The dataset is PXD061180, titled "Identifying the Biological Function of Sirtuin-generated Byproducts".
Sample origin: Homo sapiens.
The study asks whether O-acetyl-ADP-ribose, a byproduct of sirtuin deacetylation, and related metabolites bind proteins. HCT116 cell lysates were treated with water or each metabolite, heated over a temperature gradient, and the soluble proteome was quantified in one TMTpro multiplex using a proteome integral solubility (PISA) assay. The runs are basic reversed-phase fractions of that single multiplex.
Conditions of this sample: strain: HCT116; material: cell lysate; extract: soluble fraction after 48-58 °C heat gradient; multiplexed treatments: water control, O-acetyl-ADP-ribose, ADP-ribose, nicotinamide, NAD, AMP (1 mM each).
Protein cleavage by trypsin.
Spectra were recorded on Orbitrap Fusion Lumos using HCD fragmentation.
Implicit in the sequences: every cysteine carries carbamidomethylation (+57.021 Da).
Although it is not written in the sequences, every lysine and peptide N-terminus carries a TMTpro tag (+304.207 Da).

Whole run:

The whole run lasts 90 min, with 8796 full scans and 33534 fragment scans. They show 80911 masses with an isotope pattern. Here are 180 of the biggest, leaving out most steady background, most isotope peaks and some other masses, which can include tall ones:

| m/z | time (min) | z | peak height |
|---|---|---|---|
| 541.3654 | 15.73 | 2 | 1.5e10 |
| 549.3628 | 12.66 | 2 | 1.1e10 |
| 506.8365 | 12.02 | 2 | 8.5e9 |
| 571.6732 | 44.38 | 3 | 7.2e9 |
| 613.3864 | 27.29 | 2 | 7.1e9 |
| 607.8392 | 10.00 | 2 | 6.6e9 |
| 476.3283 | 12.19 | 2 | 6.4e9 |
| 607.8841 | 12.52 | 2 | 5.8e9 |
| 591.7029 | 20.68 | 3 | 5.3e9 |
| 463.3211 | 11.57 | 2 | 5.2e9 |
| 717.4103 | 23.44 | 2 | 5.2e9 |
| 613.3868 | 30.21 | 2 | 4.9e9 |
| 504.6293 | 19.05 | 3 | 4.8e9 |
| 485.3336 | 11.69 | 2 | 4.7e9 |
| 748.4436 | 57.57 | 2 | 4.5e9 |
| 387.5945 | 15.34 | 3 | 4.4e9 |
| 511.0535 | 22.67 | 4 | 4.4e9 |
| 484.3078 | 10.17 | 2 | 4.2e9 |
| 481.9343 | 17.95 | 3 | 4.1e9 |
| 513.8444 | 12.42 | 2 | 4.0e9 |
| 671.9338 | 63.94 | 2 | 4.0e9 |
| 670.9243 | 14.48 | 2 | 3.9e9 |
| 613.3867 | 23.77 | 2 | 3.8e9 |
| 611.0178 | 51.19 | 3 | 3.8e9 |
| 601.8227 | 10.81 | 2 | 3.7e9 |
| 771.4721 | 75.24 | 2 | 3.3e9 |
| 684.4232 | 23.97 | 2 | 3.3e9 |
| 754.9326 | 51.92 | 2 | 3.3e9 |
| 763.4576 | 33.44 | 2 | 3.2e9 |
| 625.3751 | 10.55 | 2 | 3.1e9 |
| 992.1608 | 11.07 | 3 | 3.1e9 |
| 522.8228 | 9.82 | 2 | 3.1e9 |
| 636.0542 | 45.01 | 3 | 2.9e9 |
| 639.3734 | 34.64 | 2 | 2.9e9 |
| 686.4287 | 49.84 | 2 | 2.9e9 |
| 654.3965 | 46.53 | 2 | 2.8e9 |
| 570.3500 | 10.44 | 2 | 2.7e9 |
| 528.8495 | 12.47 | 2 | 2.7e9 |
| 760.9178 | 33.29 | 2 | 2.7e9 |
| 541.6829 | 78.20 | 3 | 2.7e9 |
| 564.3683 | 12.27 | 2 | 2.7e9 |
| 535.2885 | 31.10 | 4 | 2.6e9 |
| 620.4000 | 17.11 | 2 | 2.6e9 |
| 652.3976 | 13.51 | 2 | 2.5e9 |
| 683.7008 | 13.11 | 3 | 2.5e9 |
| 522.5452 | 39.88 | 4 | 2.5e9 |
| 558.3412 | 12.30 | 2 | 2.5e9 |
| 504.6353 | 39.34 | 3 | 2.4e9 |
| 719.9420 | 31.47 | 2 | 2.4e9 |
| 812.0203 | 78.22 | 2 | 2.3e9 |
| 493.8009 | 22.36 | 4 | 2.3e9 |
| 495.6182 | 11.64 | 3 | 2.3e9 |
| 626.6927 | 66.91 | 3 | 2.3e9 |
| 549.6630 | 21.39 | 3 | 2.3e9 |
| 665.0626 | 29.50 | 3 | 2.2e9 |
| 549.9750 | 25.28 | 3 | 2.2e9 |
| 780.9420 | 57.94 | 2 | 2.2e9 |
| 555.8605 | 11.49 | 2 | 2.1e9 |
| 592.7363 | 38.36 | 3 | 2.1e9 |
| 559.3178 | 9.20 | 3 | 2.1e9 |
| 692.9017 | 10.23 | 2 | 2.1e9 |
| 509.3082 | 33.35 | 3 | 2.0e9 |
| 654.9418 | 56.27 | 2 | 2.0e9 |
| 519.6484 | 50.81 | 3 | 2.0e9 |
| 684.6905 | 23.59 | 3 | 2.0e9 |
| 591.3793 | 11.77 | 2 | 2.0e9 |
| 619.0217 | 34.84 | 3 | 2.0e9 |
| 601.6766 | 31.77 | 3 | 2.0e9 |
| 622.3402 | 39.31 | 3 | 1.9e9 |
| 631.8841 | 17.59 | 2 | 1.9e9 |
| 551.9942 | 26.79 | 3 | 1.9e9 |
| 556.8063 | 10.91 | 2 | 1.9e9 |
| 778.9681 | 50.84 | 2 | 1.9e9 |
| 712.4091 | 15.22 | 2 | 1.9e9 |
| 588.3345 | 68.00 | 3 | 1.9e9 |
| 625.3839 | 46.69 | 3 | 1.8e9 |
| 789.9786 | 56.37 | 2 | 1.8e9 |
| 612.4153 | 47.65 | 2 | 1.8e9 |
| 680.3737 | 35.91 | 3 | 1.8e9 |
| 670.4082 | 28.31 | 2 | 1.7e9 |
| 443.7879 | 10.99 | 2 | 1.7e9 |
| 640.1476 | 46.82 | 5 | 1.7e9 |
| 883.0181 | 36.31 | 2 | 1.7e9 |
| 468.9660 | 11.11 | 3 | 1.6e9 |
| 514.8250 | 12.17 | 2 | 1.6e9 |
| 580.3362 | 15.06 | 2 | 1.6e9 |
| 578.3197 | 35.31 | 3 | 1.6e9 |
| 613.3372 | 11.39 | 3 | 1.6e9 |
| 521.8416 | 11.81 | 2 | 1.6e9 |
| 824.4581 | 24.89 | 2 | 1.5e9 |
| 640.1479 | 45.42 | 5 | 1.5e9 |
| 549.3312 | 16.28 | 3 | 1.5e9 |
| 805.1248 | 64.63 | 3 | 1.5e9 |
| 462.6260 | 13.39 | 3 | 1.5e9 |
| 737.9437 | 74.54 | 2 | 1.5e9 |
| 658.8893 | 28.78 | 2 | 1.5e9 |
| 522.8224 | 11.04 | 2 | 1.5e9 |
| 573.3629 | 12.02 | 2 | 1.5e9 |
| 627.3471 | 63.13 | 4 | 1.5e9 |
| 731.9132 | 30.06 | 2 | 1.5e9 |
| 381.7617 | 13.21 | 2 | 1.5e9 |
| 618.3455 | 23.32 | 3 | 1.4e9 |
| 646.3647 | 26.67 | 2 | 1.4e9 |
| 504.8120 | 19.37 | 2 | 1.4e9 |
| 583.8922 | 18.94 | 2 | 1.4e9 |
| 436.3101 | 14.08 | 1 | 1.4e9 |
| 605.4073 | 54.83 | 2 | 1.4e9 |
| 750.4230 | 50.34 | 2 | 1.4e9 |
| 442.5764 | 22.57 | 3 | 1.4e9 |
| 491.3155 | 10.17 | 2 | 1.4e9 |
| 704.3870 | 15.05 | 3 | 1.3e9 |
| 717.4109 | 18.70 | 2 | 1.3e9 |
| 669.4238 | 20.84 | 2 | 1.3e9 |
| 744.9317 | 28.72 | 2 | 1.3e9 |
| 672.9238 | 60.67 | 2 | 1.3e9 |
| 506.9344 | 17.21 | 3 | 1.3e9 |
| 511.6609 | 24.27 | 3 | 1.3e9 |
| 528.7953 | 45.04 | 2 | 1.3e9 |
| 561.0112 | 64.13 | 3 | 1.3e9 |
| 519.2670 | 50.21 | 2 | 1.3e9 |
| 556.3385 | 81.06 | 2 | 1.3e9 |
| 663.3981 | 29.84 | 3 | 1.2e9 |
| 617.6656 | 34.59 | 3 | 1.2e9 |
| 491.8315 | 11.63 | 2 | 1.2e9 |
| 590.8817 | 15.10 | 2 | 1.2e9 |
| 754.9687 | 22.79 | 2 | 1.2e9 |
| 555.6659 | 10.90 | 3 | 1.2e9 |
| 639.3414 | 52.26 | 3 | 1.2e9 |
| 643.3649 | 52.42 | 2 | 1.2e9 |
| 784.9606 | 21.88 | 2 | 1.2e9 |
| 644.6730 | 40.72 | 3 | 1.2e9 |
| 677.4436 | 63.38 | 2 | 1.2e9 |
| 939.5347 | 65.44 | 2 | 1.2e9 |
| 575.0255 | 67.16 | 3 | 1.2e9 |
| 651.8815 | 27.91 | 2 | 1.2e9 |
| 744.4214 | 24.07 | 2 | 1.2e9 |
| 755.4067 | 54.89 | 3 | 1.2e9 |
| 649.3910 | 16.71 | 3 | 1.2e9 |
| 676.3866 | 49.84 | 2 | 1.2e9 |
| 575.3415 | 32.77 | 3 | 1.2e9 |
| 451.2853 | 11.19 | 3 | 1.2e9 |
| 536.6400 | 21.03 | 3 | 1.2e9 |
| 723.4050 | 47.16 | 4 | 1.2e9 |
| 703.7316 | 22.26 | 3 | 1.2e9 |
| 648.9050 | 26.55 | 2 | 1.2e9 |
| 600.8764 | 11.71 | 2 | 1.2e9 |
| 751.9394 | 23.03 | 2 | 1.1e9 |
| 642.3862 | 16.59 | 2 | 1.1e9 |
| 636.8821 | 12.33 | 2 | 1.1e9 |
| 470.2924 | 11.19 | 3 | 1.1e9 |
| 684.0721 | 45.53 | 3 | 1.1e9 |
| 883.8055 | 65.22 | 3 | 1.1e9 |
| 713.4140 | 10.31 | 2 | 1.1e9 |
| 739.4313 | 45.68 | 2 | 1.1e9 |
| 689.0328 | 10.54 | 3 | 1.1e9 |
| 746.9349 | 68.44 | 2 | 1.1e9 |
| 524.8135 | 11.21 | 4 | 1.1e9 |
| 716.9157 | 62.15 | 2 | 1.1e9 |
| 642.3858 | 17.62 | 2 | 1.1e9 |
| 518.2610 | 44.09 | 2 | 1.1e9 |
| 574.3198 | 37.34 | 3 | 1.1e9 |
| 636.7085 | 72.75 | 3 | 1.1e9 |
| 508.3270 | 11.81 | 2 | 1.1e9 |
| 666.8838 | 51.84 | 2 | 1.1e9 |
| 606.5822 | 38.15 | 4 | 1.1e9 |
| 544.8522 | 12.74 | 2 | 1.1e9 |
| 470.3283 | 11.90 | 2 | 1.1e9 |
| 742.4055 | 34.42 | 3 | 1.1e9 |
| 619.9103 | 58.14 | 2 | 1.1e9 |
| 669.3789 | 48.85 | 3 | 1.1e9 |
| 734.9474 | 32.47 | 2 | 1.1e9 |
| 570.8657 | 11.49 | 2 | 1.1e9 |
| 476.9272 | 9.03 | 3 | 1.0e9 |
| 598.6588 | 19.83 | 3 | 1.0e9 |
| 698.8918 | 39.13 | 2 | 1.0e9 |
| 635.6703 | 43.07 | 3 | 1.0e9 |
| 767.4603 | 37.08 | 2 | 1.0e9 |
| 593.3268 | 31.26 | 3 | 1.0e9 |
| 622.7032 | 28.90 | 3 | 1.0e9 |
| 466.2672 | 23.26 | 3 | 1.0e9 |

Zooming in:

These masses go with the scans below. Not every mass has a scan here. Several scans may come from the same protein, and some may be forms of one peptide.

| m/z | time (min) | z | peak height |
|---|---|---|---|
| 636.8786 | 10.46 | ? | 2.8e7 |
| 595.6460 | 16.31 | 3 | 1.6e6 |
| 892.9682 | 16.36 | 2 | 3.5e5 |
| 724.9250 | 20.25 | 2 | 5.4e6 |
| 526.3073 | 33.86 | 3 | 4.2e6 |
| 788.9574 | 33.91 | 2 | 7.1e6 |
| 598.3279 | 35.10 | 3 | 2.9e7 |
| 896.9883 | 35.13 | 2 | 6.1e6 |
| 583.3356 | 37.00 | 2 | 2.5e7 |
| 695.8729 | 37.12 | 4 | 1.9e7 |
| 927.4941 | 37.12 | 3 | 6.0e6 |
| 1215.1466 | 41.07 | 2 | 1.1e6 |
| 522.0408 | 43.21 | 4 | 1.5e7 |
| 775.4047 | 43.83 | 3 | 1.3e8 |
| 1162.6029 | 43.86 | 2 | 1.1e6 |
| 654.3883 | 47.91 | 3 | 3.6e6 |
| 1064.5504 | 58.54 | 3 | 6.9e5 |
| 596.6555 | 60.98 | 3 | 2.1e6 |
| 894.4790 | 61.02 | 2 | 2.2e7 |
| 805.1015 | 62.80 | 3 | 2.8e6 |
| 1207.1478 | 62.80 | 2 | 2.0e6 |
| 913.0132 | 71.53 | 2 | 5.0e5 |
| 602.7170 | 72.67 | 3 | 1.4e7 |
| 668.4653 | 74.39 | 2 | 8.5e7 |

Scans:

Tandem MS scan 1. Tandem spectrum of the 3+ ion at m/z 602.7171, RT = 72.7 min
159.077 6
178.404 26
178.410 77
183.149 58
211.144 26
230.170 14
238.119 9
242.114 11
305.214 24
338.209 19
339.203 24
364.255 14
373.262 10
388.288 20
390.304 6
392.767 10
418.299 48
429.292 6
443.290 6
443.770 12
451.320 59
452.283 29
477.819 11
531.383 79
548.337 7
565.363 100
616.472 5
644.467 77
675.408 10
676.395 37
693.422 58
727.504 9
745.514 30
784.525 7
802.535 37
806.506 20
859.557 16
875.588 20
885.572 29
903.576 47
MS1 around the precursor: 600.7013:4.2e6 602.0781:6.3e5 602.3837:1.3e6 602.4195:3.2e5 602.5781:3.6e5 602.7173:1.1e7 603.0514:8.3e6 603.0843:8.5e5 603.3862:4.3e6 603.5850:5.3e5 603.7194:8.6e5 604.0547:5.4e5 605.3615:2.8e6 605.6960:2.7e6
Peptide call: LLLTGTPLQNK [80%] / ILLTGTPLQNK [15%]
Interpreted peaks under the best match: int TG (159.077); int PL-CO (183.149); int PL (211.144); cleaved tag (305.214); int PLQ (339.203); a1 (390.304); b1 (418.299); y5-NH3++ (443.770); y1 (451.320); y5++ (452.283); b2 (531.383); y2-NH3 (548.337); y2 (565.363); a3 (616.472); b3 (644.467); y3-H2O (675.408); y3-NH3 (676.395); y3 (693.422); b4-H2O (727.504); b4 (745.514); b5-H2O (784.525); b5 (802.535); y4 (806.506); a6 (875.588); b6-H2O (885.572); b6 (903.576)

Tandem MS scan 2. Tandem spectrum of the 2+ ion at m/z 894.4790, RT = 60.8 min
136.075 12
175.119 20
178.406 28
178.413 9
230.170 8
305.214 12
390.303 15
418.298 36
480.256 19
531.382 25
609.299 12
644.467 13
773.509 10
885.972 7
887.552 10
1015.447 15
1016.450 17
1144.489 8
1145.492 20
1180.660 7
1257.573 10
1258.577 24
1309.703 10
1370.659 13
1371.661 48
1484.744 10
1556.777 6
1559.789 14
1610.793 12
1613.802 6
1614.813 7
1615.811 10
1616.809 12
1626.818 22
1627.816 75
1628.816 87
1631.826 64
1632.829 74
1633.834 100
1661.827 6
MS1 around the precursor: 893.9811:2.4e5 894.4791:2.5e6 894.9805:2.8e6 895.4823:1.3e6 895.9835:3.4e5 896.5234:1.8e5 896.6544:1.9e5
Peptide call: LLLENYEEYAAR [99%]
Interpreted peaks: immonium Y (136.075); y1 (175.119); cleaved tag (305.214); a1 (390.303); b1 (418.298); y4 (480.256); b2 (531.382); y5 (609.299); b3 (644.467); b4 (773.509); precursor-NH3++ (885.972); b5 (887.552); y8 (1015.447); y8 isotope (1016.450); y9 (1144.489); y10 (1257.573); y11 (1370.659)

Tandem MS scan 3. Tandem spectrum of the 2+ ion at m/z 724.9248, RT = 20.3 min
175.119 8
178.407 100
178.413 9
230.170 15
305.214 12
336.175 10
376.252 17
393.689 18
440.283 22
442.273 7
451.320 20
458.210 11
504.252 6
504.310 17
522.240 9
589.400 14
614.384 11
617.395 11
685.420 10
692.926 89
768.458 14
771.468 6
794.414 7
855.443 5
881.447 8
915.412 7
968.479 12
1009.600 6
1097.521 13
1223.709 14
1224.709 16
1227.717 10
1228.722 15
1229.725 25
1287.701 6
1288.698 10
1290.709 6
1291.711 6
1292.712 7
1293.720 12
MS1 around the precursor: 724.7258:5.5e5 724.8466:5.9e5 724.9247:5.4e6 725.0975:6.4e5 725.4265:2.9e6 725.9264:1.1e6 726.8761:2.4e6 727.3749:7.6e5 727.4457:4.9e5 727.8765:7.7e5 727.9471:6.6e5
Peptide call: AQIM[+15.9949]AYK [99%]
Interpreted peaks: cleaved tag (305.214); b1 (376.252); y1 (451.320); b2 (504.310); a3 (589.400); y2 (614.384); b3 (617.395); y3 (685.420); precursor-CH4SO++ (692.926); y4-CH4SO (768.458); b5-CH4SO (771.468); y6-CH4SO (1009.600)

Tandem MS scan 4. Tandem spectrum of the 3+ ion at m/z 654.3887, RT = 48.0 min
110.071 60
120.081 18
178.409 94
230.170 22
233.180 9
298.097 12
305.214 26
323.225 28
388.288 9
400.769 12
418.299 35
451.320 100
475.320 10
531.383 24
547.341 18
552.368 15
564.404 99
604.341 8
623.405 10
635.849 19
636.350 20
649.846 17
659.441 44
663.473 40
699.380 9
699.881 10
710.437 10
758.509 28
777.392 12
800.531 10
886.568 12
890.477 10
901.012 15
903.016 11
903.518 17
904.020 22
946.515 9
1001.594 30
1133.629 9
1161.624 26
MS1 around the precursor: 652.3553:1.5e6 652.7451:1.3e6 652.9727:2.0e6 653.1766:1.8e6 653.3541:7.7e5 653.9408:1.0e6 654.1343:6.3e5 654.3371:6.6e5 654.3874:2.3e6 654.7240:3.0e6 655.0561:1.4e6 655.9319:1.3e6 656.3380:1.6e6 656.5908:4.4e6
Peptide call: LLQVQDCHVLK [99%]
Interpreted peaks: immonium H (110.071); int CH (298.097); cleaved tag (305.214); y4++ (400.769); b1 (418.299); y1 (451.320); b2 (531.383); y2 (564.404); b8++ (649.846); b3 (659.441); y3 (663.473); b9++ (699.380); b9++ isotope (699.881); b4 (758.509); y4 (800.531); b5 (886.568); b6 (1001.594); a7 (1133.629); b7 (1161.624)

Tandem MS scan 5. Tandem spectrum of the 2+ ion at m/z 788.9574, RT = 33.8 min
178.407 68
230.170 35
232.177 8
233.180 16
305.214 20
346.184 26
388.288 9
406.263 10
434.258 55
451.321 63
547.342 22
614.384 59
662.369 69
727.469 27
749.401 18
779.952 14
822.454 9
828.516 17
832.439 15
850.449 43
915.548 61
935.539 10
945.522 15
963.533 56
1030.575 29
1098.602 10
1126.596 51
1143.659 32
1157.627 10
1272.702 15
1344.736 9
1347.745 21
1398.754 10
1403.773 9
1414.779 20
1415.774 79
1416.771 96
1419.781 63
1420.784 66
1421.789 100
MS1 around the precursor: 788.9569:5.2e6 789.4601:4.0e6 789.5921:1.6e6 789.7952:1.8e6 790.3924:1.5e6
Peptide call: EIDSTLYK [99%]
Interpreted peaks: cleaved tag (305.214); a1 (406.263); b1 (434.258); y1 (451.321); b2 (547.342); y2 (614.384); b3 (662.369); y3 (727.469); b4 (749.401); precursor-H2O++ (779.952); a5 (822.454); y4 (828.516); b5-H2O (832.439); b5 (850.449); y5 (915.548); a6 (935.539); b6-H2O (945.522); b6 (963.533); y6 (1030.575); a7 (1098.602); b7 (1126.596); y7 (1143.659)

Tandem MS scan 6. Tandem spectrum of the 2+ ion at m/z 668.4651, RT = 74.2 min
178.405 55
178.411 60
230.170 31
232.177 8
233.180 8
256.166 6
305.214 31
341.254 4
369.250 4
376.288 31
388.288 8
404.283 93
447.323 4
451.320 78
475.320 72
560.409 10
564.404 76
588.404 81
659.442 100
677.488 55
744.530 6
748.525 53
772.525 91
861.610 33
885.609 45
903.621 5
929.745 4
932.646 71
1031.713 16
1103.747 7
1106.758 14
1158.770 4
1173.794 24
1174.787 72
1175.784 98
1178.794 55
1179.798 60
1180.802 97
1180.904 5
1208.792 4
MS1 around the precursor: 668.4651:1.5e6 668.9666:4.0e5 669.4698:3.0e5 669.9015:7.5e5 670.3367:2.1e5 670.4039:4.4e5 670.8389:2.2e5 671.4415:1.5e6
Peptide call: VALALLK [65%] / VALAILK [35%]
Interpreted peaks under the best match: int ALA (256.166); cleaved tag (305.214); int ALAL (369.250); a1 (376.288); b1 (404.283); a2 (447.323); y1 (451.320); b2 (475.320); a3 (560.409); y2 (564.404); b3 (588.404); b4 (659.442); y3 (677.488); a5 (744.530); y4 (748.525); b5 (772.525); y5 (861.610); b6 (885.609); y6 (932.646)

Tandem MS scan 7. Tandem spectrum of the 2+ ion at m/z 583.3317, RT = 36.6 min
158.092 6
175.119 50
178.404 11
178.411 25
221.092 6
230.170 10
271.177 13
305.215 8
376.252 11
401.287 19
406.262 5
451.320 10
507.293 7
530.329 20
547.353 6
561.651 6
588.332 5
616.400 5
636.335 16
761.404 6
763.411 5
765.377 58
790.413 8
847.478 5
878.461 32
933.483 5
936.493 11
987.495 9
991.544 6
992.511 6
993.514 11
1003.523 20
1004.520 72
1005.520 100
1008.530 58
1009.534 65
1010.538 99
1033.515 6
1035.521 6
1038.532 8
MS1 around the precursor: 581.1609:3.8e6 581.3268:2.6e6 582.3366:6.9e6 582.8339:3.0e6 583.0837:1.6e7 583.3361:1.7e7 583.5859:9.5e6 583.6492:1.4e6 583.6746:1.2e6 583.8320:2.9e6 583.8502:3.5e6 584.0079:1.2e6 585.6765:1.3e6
Peptide call: AMEEILR [99%]
Interpreted peaks: y1-NH3 (158.092); y1 (175.119); y2-NH3 (271.177); cleaved tag (305.215); b1 (376.252); y3 (401.287); b2 (507.293); y4 (530.329); b3 (636.335); b4 (765.377); y6 (790.413); b5 (878.461); b6 (991.544)

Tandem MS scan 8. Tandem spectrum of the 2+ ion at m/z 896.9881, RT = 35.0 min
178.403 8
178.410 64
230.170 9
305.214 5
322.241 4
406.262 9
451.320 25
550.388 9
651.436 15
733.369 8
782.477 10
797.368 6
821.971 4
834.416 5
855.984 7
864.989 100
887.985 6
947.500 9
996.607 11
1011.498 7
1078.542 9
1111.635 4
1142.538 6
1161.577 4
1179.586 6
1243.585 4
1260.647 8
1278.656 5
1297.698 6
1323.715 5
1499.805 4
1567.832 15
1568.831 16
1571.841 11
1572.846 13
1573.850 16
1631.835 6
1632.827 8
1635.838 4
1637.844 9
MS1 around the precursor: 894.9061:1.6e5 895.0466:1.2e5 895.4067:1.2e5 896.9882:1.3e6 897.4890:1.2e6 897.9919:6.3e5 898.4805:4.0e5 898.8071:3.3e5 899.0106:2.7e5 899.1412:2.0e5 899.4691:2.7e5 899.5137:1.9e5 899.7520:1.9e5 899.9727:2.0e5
Peptide call: TM[+15.9949]EDTLMTVK [99%]
Interpreted peaks: cleaved tag (305.214); b1 (406.262); y1 (451.320); y2 (550.388); y3 (651.436); b4-CH4SO (733.369); y4 (782.477); b4 (797.368); b5-CH4SO (834.416); precursor-CH4SO++ (864.989); precursor-H2O++ (887.985); b6-CH4SO (947.500); y6 (996.607); b6 (1011.498); b7-CH4SO (1078.542); y7 (1111.635); b7 (1142.538); b8-CH4SO (1179.586); b8 (1243.585); b9-CH4SO (1278.656); y9-CH4SO (1323.715)

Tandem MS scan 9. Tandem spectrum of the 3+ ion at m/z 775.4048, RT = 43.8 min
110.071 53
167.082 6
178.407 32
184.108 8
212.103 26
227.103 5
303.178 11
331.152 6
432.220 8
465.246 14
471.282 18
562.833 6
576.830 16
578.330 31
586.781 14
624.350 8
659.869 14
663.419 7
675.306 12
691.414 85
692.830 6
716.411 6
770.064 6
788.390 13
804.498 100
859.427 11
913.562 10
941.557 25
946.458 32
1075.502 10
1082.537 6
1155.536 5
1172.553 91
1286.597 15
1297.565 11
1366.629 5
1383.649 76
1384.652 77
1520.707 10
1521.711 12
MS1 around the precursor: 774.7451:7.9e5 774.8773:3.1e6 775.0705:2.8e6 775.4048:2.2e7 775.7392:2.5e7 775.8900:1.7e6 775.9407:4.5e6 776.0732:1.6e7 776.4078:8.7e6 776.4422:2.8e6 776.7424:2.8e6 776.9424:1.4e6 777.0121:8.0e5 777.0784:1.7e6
Peptide call: CLLIHPNPESALNEEAGR [99%]
Interpreted peaks: immonium H (110.071); int PN-CO (184.108); int PN (212.103); int PE (227.103); y3 (303.178); y4 (432.220); b1 (465.246); b5++ (471.282); b7++ (576.830); b2 (578.330); y11++ (586.781); a3 (663.419); y6 (675.306); b3 (691.414); y7 (788.390); b4 (804.498); y8 (859.427); a5 (913.562); b5 (941.557); y9 (946.458); y10 (1075.502); y11-NH3 (1155.536); y11 (1172.553); y12 (1286.597); y13-NH3 (1366.629); y13 (1383.649); y13 isotope (1384.652); y14 (1520.707); y14 isotope (1521.711)

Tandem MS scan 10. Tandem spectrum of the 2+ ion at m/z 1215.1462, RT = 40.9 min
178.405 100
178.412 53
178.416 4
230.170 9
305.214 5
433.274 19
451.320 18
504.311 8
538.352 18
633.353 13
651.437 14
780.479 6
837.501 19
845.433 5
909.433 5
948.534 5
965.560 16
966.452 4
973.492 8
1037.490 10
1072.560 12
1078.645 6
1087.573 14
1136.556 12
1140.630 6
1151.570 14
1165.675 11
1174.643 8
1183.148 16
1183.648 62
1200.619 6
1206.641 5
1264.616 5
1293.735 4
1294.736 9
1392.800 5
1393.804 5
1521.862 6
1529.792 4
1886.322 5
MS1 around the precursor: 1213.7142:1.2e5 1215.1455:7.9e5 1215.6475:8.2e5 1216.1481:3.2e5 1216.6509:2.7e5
Peptide call: QAEM[+15.9949]EGAVQSIQGELSK [99%]
Interpreted peaks: cleaved tag (305.214); b1 (433.274); y1 (451.320); b2 (504.311); y2 (538.352); b3 (633.353); y3 (651.437); y4 (780.479); y5 (837.501); b5-CH4SO (845.433); b5 (909.433); y6-NH3 (948.534); y6 (965.560); b6 (966.452); b7-CH4SO (973.492); b7 (1037.490); b8-CH4SO (1072.560); y7 (1078.645); b8 (1136.556); y8 (1165.675); precursor-CH4SO++ (1183.148); b9-CH4SO (1200.619); precursor-NH3++ (1206.641); b9 (1264.616); y9 (1293.735); y10 (1392.800); y10 isotope (1393.804)

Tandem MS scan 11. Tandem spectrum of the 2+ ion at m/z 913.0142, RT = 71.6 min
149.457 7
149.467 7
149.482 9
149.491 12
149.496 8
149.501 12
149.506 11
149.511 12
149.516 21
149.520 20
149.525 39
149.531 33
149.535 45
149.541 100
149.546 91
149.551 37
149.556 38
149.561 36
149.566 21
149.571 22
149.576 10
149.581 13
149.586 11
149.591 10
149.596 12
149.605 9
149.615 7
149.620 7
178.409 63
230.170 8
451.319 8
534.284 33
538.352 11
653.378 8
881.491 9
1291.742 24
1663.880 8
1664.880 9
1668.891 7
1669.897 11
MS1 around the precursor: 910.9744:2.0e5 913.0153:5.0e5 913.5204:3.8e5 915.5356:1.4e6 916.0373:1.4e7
Peptide call: NDPLSLLDDSK [90%]
Interpreted peaks: y1 (451.319); b2 (534.284); y2 (538.352); y3 (653.378); y5 (881.491); y9 (1291.742)

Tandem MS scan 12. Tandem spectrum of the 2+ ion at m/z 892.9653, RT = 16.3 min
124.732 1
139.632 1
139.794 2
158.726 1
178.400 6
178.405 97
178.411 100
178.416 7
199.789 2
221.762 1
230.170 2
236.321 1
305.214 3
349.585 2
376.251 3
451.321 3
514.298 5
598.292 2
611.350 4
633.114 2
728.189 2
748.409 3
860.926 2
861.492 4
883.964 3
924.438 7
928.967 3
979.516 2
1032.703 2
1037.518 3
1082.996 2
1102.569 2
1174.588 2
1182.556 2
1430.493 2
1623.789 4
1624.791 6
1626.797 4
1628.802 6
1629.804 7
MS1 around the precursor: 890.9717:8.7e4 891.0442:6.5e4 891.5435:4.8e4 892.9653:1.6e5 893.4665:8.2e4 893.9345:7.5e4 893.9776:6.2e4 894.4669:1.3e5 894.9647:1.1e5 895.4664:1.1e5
Peptide call: NNFEDLHCK [90%]
Interpreted peaks: cleaved tag (305.214); y1 (451.321); y2 (611.350); y3 (748.409); y4 (861.492); precursor-H2O++ (883.964); b5 (924.438); b6 (1037.518); b7 (1174.588)

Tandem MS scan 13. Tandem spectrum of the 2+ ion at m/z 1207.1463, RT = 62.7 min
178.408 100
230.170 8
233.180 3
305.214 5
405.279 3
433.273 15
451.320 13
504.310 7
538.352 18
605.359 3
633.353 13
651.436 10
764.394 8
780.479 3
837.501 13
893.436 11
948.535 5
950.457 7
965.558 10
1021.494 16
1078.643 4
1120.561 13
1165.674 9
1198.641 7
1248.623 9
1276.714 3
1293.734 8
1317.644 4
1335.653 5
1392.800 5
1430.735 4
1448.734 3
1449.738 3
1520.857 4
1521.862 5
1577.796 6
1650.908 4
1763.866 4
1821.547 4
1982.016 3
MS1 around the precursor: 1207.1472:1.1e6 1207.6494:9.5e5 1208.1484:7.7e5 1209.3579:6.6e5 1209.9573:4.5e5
Compared with scan 10, this peptide measures about 16.00 Da lighter. Recurring here: scan 10's y3, y4, y5, y6, y7, y8, y9 and y10. Moved by the same mass: scan 10's b5 to 893.436, b6 to 950.457, b7 to 1021.494, b8 to 1120.561, b9 to 1248.623.
Peptide call: QAEMEGAVQSIQGELSK [99%]
Interpreted peaks: cleaved tag (305.214); a1 (405.279); b1 (433.273); y1 (451.320); b2 (504.310); y2 (538.352); a3 (605.359); b3 (633.353); y3 (651.436); b4 (764.394); y4 (780.479); y5 (837.501); b5 (893.436); y6-NH3 (948.535); b6 (950.457); y6 (965.558); b7 (1021.494); y7 (1078.643); b8 (1120.561); y8 (1165.674); precursor-NH3++ (1198.641); b9 (1248.623); y9-NH3 (1276.714); y9 (1293.734); b10-H2O (1317.644); b10 (1335.653); y10 (1392.800); b11-H2O (1430.735); b11 (1448.734); b11 isotope (1449.738); y12 (1520.857); y12 isotope (1521.862)

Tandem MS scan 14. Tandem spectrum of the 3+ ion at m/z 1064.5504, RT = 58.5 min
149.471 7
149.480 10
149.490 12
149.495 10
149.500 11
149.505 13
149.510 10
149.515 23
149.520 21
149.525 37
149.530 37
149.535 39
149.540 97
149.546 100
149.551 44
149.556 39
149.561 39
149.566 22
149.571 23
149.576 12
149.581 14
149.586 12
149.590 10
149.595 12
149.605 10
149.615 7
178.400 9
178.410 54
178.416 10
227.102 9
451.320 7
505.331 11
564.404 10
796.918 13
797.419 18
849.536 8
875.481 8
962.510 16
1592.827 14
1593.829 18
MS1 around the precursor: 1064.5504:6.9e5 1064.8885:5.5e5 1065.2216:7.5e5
Peptide call: SLPDSASPAGSPEVPGPCSSSAGLDLK [90%]
Interpreted peaks: y1 (451.320); b2 (505.331); y2 (564.404); y13++ (796.918); y13++ isotope (797.419); y5 (849.536); b6 (875.481); b7 (962.510); y13 (1592.827); y13 isotope (1593.829)

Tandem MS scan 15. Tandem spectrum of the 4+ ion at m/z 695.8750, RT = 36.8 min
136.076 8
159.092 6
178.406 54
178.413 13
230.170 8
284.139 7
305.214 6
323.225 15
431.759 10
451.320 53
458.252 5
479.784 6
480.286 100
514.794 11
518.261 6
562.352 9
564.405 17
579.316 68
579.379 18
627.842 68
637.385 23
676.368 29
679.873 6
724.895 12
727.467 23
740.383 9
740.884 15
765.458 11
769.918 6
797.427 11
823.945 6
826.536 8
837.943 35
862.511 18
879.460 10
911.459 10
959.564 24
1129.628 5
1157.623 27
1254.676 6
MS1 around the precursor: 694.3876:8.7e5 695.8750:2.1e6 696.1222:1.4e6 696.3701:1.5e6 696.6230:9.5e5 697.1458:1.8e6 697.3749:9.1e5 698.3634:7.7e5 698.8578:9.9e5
Peptide call: GGRPNEIEPPPPEM[+15.9949]PPWQK [99%]
Interpreted peaks: immonium W (159.092); int PW (284.139); cleaved tag (305.214); y4++ (431.759); y1 (451.320); b6++ (458.252); y5++ (480.286); b7++ (514.794); int PPPPE (518.261); y2-NH3 (562.352); b8++ (579.316); y2 (579.379); b9++ (627.842); b10++ (676.368); precursor-CH4SO++++ (679.873); b11++ (724.895); y3 (765.458); b13++ (837.943); y4 (862.511); b14++ (911.459); y5 (959.564); a8 (1129.628); b8 (1157.623); b9 (1254.676)

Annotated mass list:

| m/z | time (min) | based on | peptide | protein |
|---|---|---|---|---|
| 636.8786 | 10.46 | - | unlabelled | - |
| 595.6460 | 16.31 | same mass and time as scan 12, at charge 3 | NNFEDLHCK | RABGAP1L |
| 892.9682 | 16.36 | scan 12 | NNFEDLHCK | RABGAP1L |
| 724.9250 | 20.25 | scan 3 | AQIM[+15.9949]AYK | SMARCA4 |
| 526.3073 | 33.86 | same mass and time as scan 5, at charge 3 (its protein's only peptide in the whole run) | EIDSTLYK | BIRC2 (rests on one peptide) |
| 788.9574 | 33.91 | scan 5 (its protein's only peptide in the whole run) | EIDSTLYK | BIRC2 (rests on one peptide) |
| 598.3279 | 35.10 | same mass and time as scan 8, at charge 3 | TM[+15.9949]EDTLMTVK | ARFIP2 |
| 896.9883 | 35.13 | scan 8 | TM[+15.9949]EDTLMTVK | ARFIP2 |
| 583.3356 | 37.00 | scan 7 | AMEEILR | RABGAP1L |
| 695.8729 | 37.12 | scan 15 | GGRPNEIEPPPPEM[+15.9949]PPWQK | FAM98A (or a close relative) |
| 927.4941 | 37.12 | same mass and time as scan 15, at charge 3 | GGRPNEIEPPPPEM[+15.9949]PPWQK | FAM98A (or a close relative) |
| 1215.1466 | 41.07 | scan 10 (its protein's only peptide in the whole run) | QAEM[+15.9949]EGAVQSIQGELSK | CAVIN1 (rests on one peptide) |
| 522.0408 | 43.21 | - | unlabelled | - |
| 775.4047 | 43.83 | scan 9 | CLLIHPNPESALNEEAGR | UBE2S |
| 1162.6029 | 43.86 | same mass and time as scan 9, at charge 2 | CLLIHPNPESALNEEAGR | UBE2S |
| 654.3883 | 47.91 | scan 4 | LLQVQDCHVLK | MRPL3 |
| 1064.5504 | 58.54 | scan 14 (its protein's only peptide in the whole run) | SLPDSASPAGSPEVPGPCSSSAGLDLK | MINDY2 (rests on one peptide) |
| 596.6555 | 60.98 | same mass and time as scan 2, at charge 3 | LLLENYEEYAAR | UBE2S |
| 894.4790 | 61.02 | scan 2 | LLLENYEEYAAR | UBE2S |
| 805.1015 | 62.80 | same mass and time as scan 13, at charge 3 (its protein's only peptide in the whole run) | QAEMEGAVQSIQGELSK | CAVIN1 (rests on one peptide) |
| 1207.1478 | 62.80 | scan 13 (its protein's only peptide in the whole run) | QAEMEGAVQSIQGELSK | CAVIN1 (rests on one peptide) |
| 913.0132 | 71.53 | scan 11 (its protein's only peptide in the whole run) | NDPLSLLDDSK | PCDHGA10 (rests on one peptide) |
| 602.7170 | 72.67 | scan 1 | LLLTGTPLQNK (I or L uncertain) | SMARCA4 (or a close relative) |
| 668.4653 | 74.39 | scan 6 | VALALLK (I or L uncertain) | RABGAP1L (or a close relative) |

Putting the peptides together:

- Scans 1 and 3: 2 peptides of SWI/SNF-related matrix-associated actin-dependent regulator of chromatin subfamily A member 4 (SMARCA4, P51532). These scans cover residues 182-188 and 907-917 of its 1647 residues. 1 of the peptides could also come from a close relative.
- Scans 2 and 9: 2 peptides of Ubiquitin-conjugating enzyme E2 S (UBE2S, Q16763). These scans cover residues 118-147 of its 222 residues.
- Scans 6, 7 and 12: 3 peptides of Rab GTPase-activating protein 1-like (RABGAP1L, Q5R372). These scans cover residues 58-64, 658-666 and 731-737 of its 815 residues. 1 of the peptides could also come from a close relative.